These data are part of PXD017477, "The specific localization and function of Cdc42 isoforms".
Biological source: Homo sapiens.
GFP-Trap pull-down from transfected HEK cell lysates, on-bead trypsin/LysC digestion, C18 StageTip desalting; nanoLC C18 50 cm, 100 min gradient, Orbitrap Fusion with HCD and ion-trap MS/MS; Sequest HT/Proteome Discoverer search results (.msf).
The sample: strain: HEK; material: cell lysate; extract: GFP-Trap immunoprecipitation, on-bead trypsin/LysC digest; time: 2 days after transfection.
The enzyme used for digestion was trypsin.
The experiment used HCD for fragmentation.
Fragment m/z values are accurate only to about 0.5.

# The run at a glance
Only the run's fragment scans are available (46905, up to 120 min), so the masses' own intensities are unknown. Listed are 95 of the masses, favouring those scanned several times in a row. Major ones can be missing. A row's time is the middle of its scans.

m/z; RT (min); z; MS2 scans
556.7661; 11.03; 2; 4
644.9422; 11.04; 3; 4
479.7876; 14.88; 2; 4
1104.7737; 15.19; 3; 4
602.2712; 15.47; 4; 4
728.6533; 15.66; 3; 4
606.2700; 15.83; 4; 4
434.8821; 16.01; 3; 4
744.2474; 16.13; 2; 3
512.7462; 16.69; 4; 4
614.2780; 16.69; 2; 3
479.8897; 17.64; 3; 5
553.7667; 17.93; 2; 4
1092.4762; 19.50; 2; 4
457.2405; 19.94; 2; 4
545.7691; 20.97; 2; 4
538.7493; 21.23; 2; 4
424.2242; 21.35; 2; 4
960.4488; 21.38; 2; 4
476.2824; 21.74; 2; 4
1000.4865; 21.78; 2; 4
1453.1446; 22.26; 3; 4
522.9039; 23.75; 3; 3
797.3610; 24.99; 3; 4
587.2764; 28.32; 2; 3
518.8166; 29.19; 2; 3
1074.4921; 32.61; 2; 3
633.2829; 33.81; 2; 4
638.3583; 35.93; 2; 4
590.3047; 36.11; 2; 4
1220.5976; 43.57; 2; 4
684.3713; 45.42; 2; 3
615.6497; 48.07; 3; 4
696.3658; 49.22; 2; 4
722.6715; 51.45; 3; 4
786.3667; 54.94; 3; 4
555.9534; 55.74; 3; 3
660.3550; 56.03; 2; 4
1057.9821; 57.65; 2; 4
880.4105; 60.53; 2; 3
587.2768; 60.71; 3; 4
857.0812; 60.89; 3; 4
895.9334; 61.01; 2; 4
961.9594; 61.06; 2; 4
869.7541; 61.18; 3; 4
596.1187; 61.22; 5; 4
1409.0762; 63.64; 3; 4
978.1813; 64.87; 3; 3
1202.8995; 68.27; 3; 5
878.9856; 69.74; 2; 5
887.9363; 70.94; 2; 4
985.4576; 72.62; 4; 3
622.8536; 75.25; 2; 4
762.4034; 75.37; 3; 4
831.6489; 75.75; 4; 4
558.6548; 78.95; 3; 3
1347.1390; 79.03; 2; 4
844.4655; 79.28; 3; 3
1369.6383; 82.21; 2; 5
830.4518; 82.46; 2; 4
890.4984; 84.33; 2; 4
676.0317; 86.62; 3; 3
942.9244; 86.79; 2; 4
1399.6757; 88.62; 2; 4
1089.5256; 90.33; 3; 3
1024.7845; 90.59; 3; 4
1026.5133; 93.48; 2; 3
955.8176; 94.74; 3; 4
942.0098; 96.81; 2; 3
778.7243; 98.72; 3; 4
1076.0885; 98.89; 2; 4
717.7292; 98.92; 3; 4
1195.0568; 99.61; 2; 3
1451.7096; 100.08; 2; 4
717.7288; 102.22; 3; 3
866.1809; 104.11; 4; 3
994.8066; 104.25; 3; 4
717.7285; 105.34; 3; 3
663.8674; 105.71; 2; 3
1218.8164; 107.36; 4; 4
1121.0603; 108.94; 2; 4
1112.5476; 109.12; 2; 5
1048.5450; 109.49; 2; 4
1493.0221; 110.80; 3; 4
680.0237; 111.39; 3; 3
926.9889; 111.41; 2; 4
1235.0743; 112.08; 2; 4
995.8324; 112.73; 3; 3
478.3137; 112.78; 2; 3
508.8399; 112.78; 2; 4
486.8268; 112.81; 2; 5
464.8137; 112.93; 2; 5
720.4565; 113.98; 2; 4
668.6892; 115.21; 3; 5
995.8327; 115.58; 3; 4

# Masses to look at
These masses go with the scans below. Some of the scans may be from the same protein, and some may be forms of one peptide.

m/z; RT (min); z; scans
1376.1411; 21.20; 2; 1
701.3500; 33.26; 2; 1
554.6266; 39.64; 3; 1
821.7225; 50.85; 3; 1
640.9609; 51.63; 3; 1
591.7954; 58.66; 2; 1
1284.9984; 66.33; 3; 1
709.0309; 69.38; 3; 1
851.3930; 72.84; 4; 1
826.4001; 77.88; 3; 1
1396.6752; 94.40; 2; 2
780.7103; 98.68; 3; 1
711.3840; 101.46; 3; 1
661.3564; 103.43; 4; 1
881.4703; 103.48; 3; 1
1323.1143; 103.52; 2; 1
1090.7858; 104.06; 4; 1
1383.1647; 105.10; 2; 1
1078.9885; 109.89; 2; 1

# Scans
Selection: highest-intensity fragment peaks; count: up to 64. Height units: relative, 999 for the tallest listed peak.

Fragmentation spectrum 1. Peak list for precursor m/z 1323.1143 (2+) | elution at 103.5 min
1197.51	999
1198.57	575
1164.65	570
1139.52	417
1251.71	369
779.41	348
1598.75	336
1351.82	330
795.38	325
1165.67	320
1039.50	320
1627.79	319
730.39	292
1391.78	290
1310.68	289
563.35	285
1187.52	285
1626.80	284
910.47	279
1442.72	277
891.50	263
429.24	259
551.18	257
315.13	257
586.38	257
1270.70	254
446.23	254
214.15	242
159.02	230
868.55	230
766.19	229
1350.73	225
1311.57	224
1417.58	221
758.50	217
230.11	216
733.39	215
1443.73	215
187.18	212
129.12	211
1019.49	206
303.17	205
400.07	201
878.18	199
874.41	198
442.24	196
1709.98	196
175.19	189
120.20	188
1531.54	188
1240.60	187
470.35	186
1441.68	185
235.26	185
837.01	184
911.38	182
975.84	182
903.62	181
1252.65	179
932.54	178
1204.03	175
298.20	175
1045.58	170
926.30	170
Rank 1: VNWQSYLQGQMISAEDCEFIQR
ID confidence: 90%
Protein: V-type proton ATPase subunit H (ATP6V1H, Q9UI12)
Peak annotations: 1197.51: y10; 1198.57: y10 isotope; 795.38: y6; 1039.50: y8; 1627.79: y14 isotope; 1310.68: y11; 563.35: y4; 1187.52: b10-NH3; 1626.80: y14; 910.47: y7; 891.50: b7; 214.15: b2; 159.02: immonium W; 1311.57: y11 isotope; 1019.49: b8; 303.17: y2; 878.18: y15++; 874.41: b7-NH3; 175.19: y1; 120.20: immonium F; 1441.68: y12; 911.38: y7 isotope

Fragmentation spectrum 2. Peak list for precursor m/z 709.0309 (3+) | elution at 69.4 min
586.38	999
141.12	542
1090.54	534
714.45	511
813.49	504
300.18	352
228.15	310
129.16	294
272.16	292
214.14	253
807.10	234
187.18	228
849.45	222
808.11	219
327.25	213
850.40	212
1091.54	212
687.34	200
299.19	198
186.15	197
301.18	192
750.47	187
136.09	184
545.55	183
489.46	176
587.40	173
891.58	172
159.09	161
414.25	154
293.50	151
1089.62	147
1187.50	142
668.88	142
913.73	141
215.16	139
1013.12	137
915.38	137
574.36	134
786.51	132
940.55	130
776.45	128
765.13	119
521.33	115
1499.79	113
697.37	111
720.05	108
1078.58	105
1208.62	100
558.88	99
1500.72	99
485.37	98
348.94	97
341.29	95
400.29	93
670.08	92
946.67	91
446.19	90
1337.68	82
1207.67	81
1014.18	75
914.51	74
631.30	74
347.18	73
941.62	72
Rank 1: IWNVIYEENCFKPQTIK
ID confidence: 90%
Protein: ERO1-like protein alpha (ERO1A, Q96HE7)
Peak annotations: 586.38: y5; 714.45: y6; 300.18: b2; 129.16: y1-H2O; 272.16: a2; 807.10: y13++; 750.47: y12++; 136.09: immonium Y; 489.46: y4; 587.40: y5 isotope; 159.09: immonium W; 414.25: b3; 668.88: y11++; 913.73: y15++; 1499.79: y12; 697.37: b11-H2O++ or y6-NH3; 1078.58: y9; 1500.72: y12 isotope; 485.37: a4; 1207.67: y10

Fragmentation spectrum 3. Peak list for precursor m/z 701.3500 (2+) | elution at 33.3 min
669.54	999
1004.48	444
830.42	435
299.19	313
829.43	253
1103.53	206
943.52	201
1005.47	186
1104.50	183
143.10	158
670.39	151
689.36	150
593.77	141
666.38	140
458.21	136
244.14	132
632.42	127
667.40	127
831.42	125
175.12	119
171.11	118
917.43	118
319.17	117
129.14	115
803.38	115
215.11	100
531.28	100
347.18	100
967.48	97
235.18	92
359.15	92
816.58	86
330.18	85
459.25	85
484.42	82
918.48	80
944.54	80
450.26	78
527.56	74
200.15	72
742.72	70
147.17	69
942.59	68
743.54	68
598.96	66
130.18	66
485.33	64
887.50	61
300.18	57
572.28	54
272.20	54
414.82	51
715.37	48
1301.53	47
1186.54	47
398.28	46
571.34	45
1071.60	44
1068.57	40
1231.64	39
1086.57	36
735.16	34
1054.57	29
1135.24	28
Rank 1: GIQVSNNGPCLGSR
ID confidence: 90%
Protein: Long-chain-fatty-acid--CoA ligase 1 (ACSL1, P33121)
Peak annotations: 1004.48: y10; 299.19: b3; 1103.53: y11; 1005.47: y10 isotope; 1104.50: y11 isotope; 143.10: a2; 689.36: y7; 244.14: y2-H2O; 632.42: y6; 175.12: y1; 171.11: b2; 917.43: y9; 319.17: y3; 803.38: y8; 918.48: y9 isotope; 450.26: y9-H2O++; 398.28: b4; 571.34: a6; 1231.64: y12; 1086.57: y11-NH3

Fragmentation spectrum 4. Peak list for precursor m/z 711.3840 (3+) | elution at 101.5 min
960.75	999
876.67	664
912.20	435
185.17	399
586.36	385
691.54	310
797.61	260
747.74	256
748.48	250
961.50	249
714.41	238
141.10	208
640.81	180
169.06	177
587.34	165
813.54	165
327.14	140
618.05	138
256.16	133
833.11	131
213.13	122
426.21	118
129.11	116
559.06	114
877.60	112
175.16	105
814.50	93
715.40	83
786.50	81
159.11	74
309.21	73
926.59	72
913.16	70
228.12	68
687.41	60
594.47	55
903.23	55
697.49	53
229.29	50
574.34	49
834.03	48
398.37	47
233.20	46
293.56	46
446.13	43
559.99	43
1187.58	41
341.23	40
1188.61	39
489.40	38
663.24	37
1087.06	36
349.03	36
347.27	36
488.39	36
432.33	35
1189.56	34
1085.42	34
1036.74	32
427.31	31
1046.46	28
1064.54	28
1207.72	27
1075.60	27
Rank 1: VIPASAVIFGMAVECAEIRR
ID confidence: 90%
Protein: Protein arginine N-methyltransferase 9 (PRMT9, Q6P2P2)
Peak annotations: 960.75: y18++; 876.67: y7 or y16++; 912.20: y17++; 185.17: a2; 691.54: y12++; 797.61: y14++; 747.74: y6; 640.81: y18+++; 618.05: y11++; 833.11: y15++; 213.13: b2; 175.16: y1; 903.23: y17-H2O++; 488.39: y8++

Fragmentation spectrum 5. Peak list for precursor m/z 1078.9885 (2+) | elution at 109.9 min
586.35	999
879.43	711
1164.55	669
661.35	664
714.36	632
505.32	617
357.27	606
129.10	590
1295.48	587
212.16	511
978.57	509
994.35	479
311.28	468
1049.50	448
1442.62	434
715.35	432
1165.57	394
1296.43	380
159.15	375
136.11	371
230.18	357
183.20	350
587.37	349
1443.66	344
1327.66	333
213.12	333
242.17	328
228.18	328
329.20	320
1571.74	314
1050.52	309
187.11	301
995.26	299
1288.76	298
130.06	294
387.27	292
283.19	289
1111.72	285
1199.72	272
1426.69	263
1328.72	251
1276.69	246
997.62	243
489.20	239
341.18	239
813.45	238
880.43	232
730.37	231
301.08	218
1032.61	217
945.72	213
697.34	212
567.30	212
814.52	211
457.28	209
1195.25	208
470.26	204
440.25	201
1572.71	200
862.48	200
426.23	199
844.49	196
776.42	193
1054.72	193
Rank 1: AASVQEEFMDAVCDGVGLGMK
ID confidence: 90%
Protein: Kinesin-like protein KIF14 (KIF14, Q15058)
Peak annotations: 586.35: b6; 879.43: y9; 1164.55: y12; 661.35: y7; 505.32: y5; 129.10: y1-H2O; 1295.48: y13; 212.16: b3-H2O; 978.57: y10; 311.28: b4-H2O; 1049.50: y11; 1442.62: y14; 1165.57: y12 isotope; 1296.43: y13 isotope; 230.18: b3; 587.37: b6 isotope; 1443.66: y14 isotope; 329.20: b4; 1571.74: y15; 1050.52: y11 isotope; 880.43: y9 isotope; 697.34: b7-H2O; 457.28: b5; 440.25: b5-NH3; 1572.71: y15 isotope; 862.48: b8; 844.49: b8-H2O; 776.42: y8

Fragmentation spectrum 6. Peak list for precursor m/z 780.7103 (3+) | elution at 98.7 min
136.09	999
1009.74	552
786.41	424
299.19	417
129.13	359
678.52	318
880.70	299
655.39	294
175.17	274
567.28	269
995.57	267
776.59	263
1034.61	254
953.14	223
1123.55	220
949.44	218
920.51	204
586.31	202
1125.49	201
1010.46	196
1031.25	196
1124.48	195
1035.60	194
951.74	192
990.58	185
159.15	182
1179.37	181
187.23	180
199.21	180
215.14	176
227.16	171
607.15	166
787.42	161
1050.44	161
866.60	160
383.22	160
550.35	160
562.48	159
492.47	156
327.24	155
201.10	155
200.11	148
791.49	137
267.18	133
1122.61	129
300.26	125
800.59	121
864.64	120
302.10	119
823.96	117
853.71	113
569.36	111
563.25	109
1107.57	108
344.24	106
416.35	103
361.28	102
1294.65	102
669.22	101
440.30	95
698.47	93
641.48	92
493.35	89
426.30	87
Rank 1: not identified

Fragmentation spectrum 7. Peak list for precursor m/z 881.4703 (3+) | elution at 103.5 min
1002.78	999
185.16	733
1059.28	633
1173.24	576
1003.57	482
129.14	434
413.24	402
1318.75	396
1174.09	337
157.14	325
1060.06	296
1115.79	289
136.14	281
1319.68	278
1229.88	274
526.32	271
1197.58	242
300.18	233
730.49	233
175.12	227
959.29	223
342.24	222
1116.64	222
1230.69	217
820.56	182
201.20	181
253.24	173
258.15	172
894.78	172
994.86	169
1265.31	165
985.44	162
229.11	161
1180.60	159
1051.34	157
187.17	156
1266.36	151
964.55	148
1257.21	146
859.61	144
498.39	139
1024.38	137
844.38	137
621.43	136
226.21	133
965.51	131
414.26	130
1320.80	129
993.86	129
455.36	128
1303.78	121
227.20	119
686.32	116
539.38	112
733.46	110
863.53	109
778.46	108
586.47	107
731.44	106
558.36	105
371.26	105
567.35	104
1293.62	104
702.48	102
Rank 1: IALDLISEANHFPKETLEFWLR
ID confidence: 99%
Protein: Protein arginine N-methyltransferase 9 (PRMT9, Q6P2P2)
Peak annotations: 1002.78: y16++; 185.16: b2; 1059.28: y17++; 1173.24: y19++; 413.24: b4; 1318.75: y10; 157.14: a2 or y1-H2O; 1115.79: y18++; 1319.68: y10 isotope; 1229.88: y20++; 526.32: b5; 175.12: y1; 959.29: y15++; 894.78: y14++; 1265.31: y21++; 964.55: y7; 621.43: y4 or b6-H2O; 414.26: b4 isotope; 733.46: y11++ or y5-NH3; 863.53: y6; 702.48: b13-H2O++

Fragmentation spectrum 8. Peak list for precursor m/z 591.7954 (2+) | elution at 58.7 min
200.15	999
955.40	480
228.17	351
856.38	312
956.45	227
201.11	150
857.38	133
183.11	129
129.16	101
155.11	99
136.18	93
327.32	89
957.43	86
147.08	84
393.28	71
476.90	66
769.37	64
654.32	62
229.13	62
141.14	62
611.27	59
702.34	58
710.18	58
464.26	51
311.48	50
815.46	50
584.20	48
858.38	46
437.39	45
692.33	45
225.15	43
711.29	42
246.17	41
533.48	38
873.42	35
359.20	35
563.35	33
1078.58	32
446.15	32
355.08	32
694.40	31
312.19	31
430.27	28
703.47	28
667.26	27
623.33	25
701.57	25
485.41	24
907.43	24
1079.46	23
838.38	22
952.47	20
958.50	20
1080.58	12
Rank 1: NIVSDCSAFVK
ID confidence: 90%
Protein: Long-chain-fatty-acid--CoA ligase 1 (ACSL1, P33121)
Peak annotations: 200.15: a2; 955.40: y9; 228.17: b2; 856.38: y8; 956.45: y9 isotope; 857.38: y8 isotope; 129.16: y1-H2O; 327.32: b3; 147.08: y1; 393.28: y3; 769.37: y7; 654.32: y6; 702.34: b7-NH3; 464.26: y4; 246.17: y2; 703.47: b7-NH3 isotope; 838.38: y8-H2O

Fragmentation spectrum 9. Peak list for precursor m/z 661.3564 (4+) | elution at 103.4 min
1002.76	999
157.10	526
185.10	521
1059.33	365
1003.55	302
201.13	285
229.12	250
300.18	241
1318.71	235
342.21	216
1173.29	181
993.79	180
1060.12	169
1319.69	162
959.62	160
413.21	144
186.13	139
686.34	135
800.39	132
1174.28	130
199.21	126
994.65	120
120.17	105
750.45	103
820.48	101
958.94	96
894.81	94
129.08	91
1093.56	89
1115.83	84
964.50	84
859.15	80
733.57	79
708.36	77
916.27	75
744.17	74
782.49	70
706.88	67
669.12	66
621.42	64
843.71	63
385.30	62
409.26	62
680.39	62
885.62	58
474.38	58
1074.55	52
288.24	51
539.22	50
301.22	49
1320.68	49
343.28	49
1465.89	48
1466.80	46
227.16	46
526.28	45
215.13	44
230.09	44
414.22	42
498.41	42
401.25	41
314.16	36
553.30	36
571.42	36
The same neutral mass as scan 7, at another charge and at about the same time. Recurring here: that scan's y7, y10, y14++, y15++, y16++, y17++, y18++ and y19++.
Rank 1: IALDLISEANHFPKETLEFWLR
ID confidence: 99%
Protein: Protein arginine N-methyltransferase 9 (PRMT9, Q6P2P2)
Peak annotations: 1002.76: y16++; 157.10: a2 or y1-H2O; 185.10: b2; 1059.33: y17++; 1318.71: y10; 1173.29: y19++; 993.79: y16-H2O++ or y16-NH3++; 1319.69: y10 isotope; 413.21: b4; 120.17: immonium F; 750.45: y5; 820.48: y20+++; 958.94: y15++; 894.81: y14++; 1093.56: y8; 1115.83: y18++; 964.50: y7; 859.15: y13++; 733.57: y11++; 708.36: b7-H2O; 744.17: y18+++; 782.49: y19+++; 385.30: a4; 885.62: y14-H2O++; 474.38: y3; 288.24: y2; 1465.89: y11; 1466.80: y11 isotope; 526.28: b5; 414.22: b4 isotope; 498.41: a5

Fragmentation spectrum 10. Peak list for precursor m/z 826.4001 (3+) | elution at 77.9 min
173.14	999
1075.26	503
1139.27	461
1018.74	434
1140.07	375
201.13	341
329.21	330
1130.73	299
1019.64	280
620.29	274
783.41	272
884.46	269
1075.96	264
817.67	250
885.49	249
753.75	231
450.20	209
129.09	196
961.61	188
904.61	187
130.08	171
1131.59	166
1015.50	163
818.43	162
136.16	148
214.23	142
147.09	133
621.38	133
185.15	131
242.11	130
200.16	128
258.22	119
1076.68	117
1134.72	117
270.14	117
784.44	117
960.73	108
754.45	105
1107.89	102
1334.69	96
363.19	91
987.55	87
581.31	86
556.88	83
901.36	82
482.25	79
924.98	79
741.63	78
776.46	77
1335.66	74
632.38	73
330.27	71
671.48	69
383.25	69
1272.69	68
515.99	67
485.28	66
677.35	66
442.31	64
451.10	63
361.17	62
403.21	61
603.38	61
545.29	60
Rank 1: SIQLDLERYSEQMTYGISSEK
ID confidence: 99%
Protein: Inhibitor of nuclear factor kappa-B kinase subunit alpha (CHUK, O15111)
Peak annotations: 173.14: a2; 1075.26: y18++; 1139.27: y19++; 1018.74: y17++; 201.13: b2; 329.21: b3; 620.29: y6; 783.41: y7; 884.46: y8; 450.20: y4; 129.09: y1-H2O; 904.61: y15++; 1015.50: y9; 136.16: immonium Y; 147.09: y1; 621.38: y6 isotope; 258.22: y2-H2O; 784.44: y7 isotope; 1334.69: b11; 363.19: y3; 1335.66: b11 isotope; 671.48: y12-H2O++; 1272.69: y11; 442.31: b4; 451.10: y4 isotope; 545.29: y5-H2O

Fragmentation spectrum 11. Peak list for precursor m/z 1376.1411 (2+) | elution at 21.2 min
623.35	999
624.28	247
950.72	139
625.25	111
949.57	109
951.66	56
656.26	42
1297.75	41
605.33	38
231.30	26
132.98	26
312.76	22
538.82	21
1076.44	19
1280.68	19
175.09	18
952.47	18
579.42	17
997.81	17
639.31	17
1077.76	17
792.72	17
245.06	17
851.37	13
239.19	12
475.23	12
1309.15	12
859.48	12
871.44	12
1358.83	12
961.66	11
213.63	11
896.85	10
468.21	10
Rank 1: HEQIDQPQDVNSFAGGHPGLFQDSK
ID confidence: 60%
Protein: Aryl hydrocarbon receptor (AHR, P35869), if the peptide is right
Peak annotations: 623.35: b5; 605.33: b5-H2O

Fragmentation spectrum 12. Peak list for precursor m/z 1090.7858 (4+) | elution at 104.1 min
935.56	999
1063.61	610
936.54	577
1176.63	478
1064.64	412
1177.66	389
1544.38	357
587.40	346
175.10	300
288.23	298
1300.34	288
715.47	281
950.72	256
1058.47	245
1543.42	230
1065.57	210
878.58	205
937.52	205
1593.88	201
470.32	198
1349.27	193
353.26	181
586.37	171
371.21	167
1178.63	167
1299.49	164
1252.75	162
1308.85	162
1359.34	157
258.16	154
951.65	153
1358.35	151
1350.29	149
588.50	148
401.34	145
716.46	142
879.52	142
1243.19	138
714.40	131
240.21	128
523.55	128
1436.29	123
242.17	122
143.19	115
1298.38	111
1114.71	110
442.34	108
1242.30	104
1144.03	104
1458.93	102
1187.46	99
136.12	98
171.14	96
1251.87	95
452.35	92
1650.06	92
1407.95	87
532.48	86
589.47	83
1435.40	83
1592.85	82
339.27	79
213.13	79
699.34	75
Rank 1: GLSLVLSEGSLRDGEEKEPPMEEDVGDTDVLQGYQWLLR
ID confidence: 99%
Protein: Integrator complex subunit 1 (INTS1, Q8N201)
Peak annotations: 935.56: y7; 1063.61: y8; 936.54: y7 isotope; 1176.63: y9; 1064.64: y8 isotope; 587.40: y4; 175.10: y1; 288.23: y2; 715.47: y5; 950.72: b18++; 1543.42: b29++; 878.58: y6; 470.32: b5; 1349.27: b25++; 353.26: b4-H2O; 371.21: b4; 258.16: b3; 1358.35: b37+++; 588.50: y4 isotope; 401.34: y3; 716.46: y5 isotope; 879.52: y6 isotope; 240.21: b3-H2O; 143.19: a2; 442.34: a5; 1242.30: b23++; 136.12: immonium Y; 171.14: b2; 452.35: b5-H2O; 532.48: y8++; 1435.40: b27++ or y38+++; 1592.85: b30++

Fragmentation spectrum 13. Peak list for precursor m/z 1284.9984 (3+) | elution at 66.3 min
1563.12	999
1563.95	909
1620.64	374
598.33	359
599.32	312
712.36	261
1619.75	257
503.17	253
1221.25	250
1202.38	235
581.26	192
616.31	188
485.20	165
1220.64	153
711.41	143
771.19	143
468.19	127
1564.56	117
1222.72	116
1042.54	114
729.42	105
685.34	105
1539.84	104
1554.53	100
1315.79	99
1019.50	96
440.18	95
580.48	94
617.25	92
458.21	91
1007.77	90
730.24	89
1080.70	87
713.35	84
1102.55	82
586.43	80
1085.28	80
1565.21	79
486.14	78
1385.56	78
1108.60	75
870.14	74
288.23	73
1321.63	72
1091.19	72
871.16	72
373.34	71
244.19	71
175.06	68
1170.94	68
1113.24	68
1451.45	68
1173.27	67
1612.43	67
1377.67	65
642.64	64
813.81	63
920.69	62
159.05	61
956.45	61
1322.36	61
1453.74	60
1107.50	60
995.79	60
Rank 1: SAENTILPEEETVVQNTSAGKDPLKVENSQVTVAVR
ID confidence: 90%
Protein: Kinesin-like protein KIF14 (KIF14, Q15058)
Peak annotations: 1563.12: y29++; 598.33: b6-H2O; 712.36: b7-NH3; 1619.75: y30++; 503.17: b5; 616.31: b6; 485.20: b5-H2O; 1220.64: y23++; 711.41: b7-H2O; 1042.54: y29+++; 729.42: b7; 1539.84: y14; 617.25: b6 isotope; 1007.77: b19++; 713.35: b7-NH3 isotope; 1102.55: y10; 288.23: b3; 1091.19: b21-H2O++; 175.06: y1; 920.69: y17++; 159.05: b2; 1107.50: y21++

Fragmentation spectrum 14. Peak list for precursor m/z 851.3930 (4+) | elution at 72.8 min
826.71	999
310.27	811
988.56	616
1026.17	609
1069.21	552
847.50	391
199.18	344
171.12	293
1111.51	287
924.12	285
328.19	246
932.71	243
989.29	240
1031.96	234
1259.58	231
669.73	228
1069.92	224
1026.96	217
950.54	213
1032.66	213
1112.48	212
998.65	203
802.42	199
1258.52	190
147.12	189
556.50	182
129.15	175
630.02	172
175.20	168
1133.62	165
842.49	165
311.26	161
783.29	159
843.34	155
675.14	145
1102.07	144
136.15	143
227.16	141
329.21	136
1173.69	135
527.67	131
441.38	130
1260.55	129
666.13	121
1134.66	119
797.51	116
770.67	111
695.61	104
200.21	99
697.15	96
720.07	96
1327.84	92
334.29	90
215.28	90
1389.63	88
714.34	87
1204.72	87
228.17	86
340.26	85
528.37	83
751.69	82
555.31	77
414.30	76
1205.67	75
Rank 1: TPELNLDQFHDKTPYTIMFGPDKCGEDYK
ID confidence: 90%
Protein: Calnexin (CANX, P27824)
Peak annotations: 310.27: y2; 988.56: y25+++; 1026.17: y26+++; 1069.21: y27+++; 199.18: b2; 171.12: a2; 1111.51: y10; 328.19: b3; 932.71: y16++; 1112.48: y10 isotope; 998.65: b17-H2O++; 802.42: y14++; 1258.52: y11; 147.12: y1; 556.50: y10++; 129.15: y1-H2O; 630.02: y11++; 842.49: y7; 783.29: b7; 136.15: immonium Y; 441.38: b4; 770.67: b13++; 720.07: b12++; 1389.63: y12; 714.34: y6; 555.31: b5

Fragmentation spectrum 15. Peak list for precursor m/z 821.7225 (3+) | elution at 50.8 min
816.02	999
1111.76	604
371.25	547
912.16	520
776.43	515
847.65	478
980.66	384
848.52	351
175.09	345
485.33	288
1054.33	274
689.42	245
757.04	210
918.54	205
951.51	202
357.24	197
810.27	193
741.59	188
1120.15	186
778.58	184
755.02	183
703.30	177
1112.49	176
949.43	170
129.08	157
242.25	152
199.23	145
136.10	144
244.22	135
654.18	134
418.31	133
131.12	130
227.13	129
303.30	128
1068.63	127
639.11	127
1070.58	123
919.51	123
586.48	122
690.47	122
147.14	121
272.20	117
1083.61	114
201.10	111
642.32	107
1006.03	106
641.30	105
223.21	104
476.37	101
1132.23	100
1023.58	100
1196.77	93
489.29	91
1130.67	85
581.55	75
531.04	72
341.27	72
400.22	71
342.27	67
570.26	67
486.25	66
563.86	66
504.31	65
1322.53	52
Rank 1: LQDFHQWYLAAYADHADSRR
ID confidence: 99%
Protein: Condensin-2 complex subunit H2 (NCAPH2, Q6IBW4)
Peak annotations: 816.02: precursor-H2O+++; 1111.76: y18++; 371.25: y6++; 912.16: y15++; 847.65: y14++; 980.66: y16++; 175.09: y1; 1054.33: y17++; 357.24: b3; 741.59: y6 or y18+++; 755.02: y13++; 703.30: y17+++; 242.25: b2; 136.10: immonium Y; 654.18: y16+++; 418.31: y3; 641.30: b5; 476.37: a4; 1023.58: b17++; 581.55: y10++; 400.22: y3-H2O; 504.31: b4

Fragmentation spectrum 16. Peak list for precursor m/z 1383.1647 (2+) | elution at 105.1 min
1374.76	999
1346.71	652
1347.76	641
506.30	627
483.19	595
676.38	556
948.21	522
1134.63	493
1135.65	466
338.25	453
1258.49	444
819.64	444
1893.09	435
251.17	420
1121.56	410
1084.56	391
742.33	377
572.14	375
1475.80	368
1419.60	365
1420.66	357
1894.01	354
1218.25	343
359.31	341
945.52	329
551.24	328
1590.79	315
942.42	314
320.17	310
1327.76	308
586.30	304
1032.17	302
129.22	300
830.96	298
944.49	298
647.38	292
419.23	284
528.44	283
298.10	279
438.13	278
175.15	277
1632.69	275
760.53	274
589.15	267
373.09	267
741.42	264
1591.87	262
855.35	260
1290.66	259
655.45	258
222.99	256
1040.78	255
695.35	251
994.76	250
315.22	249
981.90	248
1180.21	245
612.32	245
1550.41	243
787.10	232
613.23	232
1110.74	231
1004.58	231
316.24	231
Rank 1: SYSYVCGISSKDEPDWESLIFLAR
ID confidence: 90%
Protein: GMP synthase [glutamine-hydrolyzing] (GMPS, P49915)
Peak annotations: 1346.71: y11; 1347.76: y11 isotope; 506.30: y4; 483.19: b4-H2O; 1134.63: y9; 338.25: b3; 1258.49: y22++; 819.64: y7; 1893.09: y16; 251.17: b2; 742.33: b7-H2O; 1475.80: y12; 1419.60: b13; 1420.66: b13 isotope; 1894.01: y16 isotope; 359.31: y3; 1590.79: y13; 942.42: b9-H2O; 320.17: b3-H2O; 1032.17: y18++; 175.15: y1; 760.53: b7; 1591.87: y13 isotope; 855.35: b8-H2O; 1290.66: b12; 994.76: y17-H2O++; 787.10: y13-H2O++

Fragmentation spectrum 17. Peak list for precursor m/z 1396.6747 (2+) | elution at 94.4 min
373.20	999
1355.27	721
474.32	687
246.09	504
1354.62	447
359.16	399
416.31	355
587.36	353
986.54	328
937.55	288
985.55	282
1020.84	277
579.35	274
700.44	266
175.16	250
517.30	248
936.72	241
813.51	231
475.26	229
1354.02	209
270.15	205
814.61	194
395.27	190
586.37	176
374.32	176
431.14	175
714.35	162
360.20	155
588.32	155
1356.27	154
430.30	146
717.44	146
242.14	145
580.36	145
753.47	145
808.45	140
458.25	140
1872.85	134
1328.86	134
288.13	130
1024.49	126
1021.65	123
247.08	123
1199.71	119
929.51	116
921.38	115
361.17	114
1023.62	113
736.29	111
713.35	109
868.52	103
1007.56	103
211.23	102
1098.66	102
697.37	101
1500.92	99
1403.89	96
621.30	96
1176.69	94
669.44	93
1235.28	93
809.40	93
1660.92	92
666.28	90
Rank 1: SSLQYSSPAPDGCGDQTLGDLLLTPTR
ID confidence: 90%
Protein: Trifunctional purine biosynthetic protein adenosine-3 (GART, P22102)
Peak annotations: 373.20: y3; 474.32: y4; 416.31: b4; 587.36: y5; 985.55: y9; 579.35: b5; 700.44: y6; 175.16: y1 or b2; 936.72: y18++; 813.51: y7; 475.26: y4 isotope; 270.15: b3-H2O; 374.32: y3 isotope; 588.32: y5 isotope; 753.47: b7; 288.13: b3; 1199.71: y11; 921.38: b9; 736.29: b7-NH3; 1098.66: y10; 666.28: b6

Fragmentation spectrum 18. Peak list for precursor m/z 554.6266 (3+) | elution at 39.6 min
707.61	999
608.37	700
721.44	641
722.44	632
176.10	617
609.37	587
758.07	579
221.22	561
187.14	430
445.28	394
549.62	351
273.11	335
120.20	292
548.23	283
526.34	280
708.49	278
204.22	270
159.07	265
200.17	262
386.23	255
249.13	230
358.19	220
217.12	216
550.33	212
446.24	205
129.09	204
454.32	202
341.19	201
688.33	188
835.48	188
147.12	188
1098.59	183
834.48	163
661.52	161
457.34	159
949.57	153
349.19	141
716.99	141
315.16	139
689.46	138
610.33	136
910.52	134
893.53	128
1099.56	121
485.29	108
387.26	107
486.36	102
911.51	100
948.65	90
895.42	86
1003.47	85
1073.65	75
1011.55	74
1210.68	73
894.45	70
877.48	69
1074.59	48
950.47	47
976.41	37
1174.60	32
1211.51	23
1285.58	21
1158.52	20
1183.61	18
Rank 1: FTSEVPIRLDYHGK
ID confidence: 99%
Protein: Autophagy-related protein 2 homolog B (ATG2B, Q96BY7)
Peak annotations: 707.61: y12++; 758.07: y13++; 221.22: a2; 187.14: y2-NH3; 549.62: y9++; 120.20: immonium F; 204.22: y2; 249.13: b2; 129.09: y1-H2O; 341.19: y3; 147.12: y1; 1098.59: y9; 661.52: b11++; 1099.56: y9 isotope; 1158.52: b10

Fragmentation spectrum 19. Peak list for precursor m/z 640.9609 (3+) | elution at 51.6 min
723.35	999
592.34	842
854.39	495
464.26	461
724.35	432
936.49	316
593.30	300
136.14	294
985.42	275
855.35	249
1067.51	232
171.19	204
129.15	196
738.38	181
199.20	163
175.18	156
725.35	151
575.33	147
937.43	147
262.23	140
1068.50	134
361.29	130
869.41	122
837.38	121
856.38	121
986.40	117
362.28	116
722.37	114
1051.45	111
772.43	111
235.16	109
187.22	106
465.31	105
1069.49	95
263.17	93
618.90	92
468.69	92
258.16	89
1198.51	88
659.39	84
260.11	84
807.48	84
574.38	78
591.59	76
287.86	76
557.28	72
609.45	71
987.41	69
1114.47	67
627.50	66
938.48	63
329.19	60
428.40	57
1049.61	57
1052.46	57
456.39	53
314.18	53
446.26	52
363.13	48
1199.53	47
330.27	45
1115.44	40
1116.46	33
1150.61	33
Rank 1: VVKETSYEMMMQCVSR
ID confidence: 90%
Protein: Mitochondrial carrier homolog 1 (MTCH1, Q9NZJ7)
Peak annotations: 723.35: y6; 592.34: y5; 854.39: y7; 464.26: y4; 724.35: y6 isotope; 936.49: b8; 593.30: y5 isotope; 136.14: immonium Y; 985.42: y8; 855.35: y7 isotope; 1067.51: b9; 171.19: a2; 199.20: b2; 175.18: y1; 575.33: y5-NH3 or y14+++; 937.43: b8 isotope; 262.23: y2; 1068.50: b9 isotope; 361.29: y3; 837.38: y7-NH3; 986.40: y8 isotope; 465.31: y4 isotope; 468.69: b8++; 1198.51: b10; 807.48: b7; 574.38: y5-H2O; 557.28: b5; 1114.47: y9; 627.50: b6-NH3; 1049.61: b9-H2O; 456.39: b4; 446.26: y4-H2O; 1199.53: b10 isotope; 1115.44: y9 isotope

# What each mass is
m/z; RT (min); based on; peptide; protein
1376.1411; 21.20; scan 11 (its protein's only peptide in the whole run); HEQIDQPQDVNSFAGGHPGLFQDSK (uncertain); AHR, if the peptide is right (rests on one peptide)
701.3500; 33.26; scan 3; GIQVSNNGPCLGSR; ACSL1
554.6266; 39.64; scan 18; FTSEVPIRLDYHGK; ATG2B
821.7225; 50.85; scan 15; LQDFHQWYLAAYADHADSRR; NCAPH2
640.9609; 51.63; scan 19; VVKETSYEMMMQCVSR; MTCH1
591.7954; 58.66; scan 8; NIVSDCSAFVK; ACSL1
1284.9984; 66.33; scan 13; SAENTILPEEETVVQNTSAGKDPLKVENSQVTVAVR; KIF14
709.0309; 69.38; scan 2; IWNVIYEENCFKPQTIK; ERO1A
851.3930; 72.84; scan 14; TPELNLDQFHDKTPYTIMFGPDKCGEDYK; CANX
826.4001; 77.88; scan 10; SIQLDLERYSEQMTYGISSEK; CHUK
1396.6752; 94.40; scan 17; SSLQYSSPAPDGCGDQTLGDLLLTPTR; GART
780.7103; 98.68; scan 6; unassigned; -
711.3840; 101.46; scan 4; VIPASAVIFGMAVECAEIRR; PRMT9
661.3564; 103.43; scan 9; IALDLISEANHFPKETLEFWLR; PRMT9
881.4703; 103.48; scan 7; IALDLISEANHFPKETLEFWLR; PRMT9
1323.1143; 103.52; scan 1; VNWQSYLQGQMISAEDCEFIQR; ATP6V1H
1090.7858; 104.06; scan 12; GLSLVLSEGSLRDGEEKEPPMEEDVGDTDVLQGYQWLLR; INTS1
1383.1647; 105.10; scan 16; SYSYVCGISSKDEPDWESLIFLAR; GMPS
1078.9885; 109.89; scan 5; AASVQEEFMDAVCDGVGLGMK; KIF14

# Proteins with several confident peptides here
- Scans 3 and 8: 2 peptides of Long-chain-fatty-acid--CoA ligase 1 (ACSL1, P33121). These scans cover residues 99-112 and 292-302 of its 698 residues.
- Scans 4, 7 and 9: 2 peptides of Protein arginine N-methyltransferase 9 (PRMT9, Q6P2P2). These scans cover residues 296-315 and 617-638 of its 845 residues.
- Scans 5 and 13: 2 peptides of Kinesin-like protein KIF14 (KIF14, Q15058). These scans cover residues 329-364 and 1406-1426 of its 1648 residues.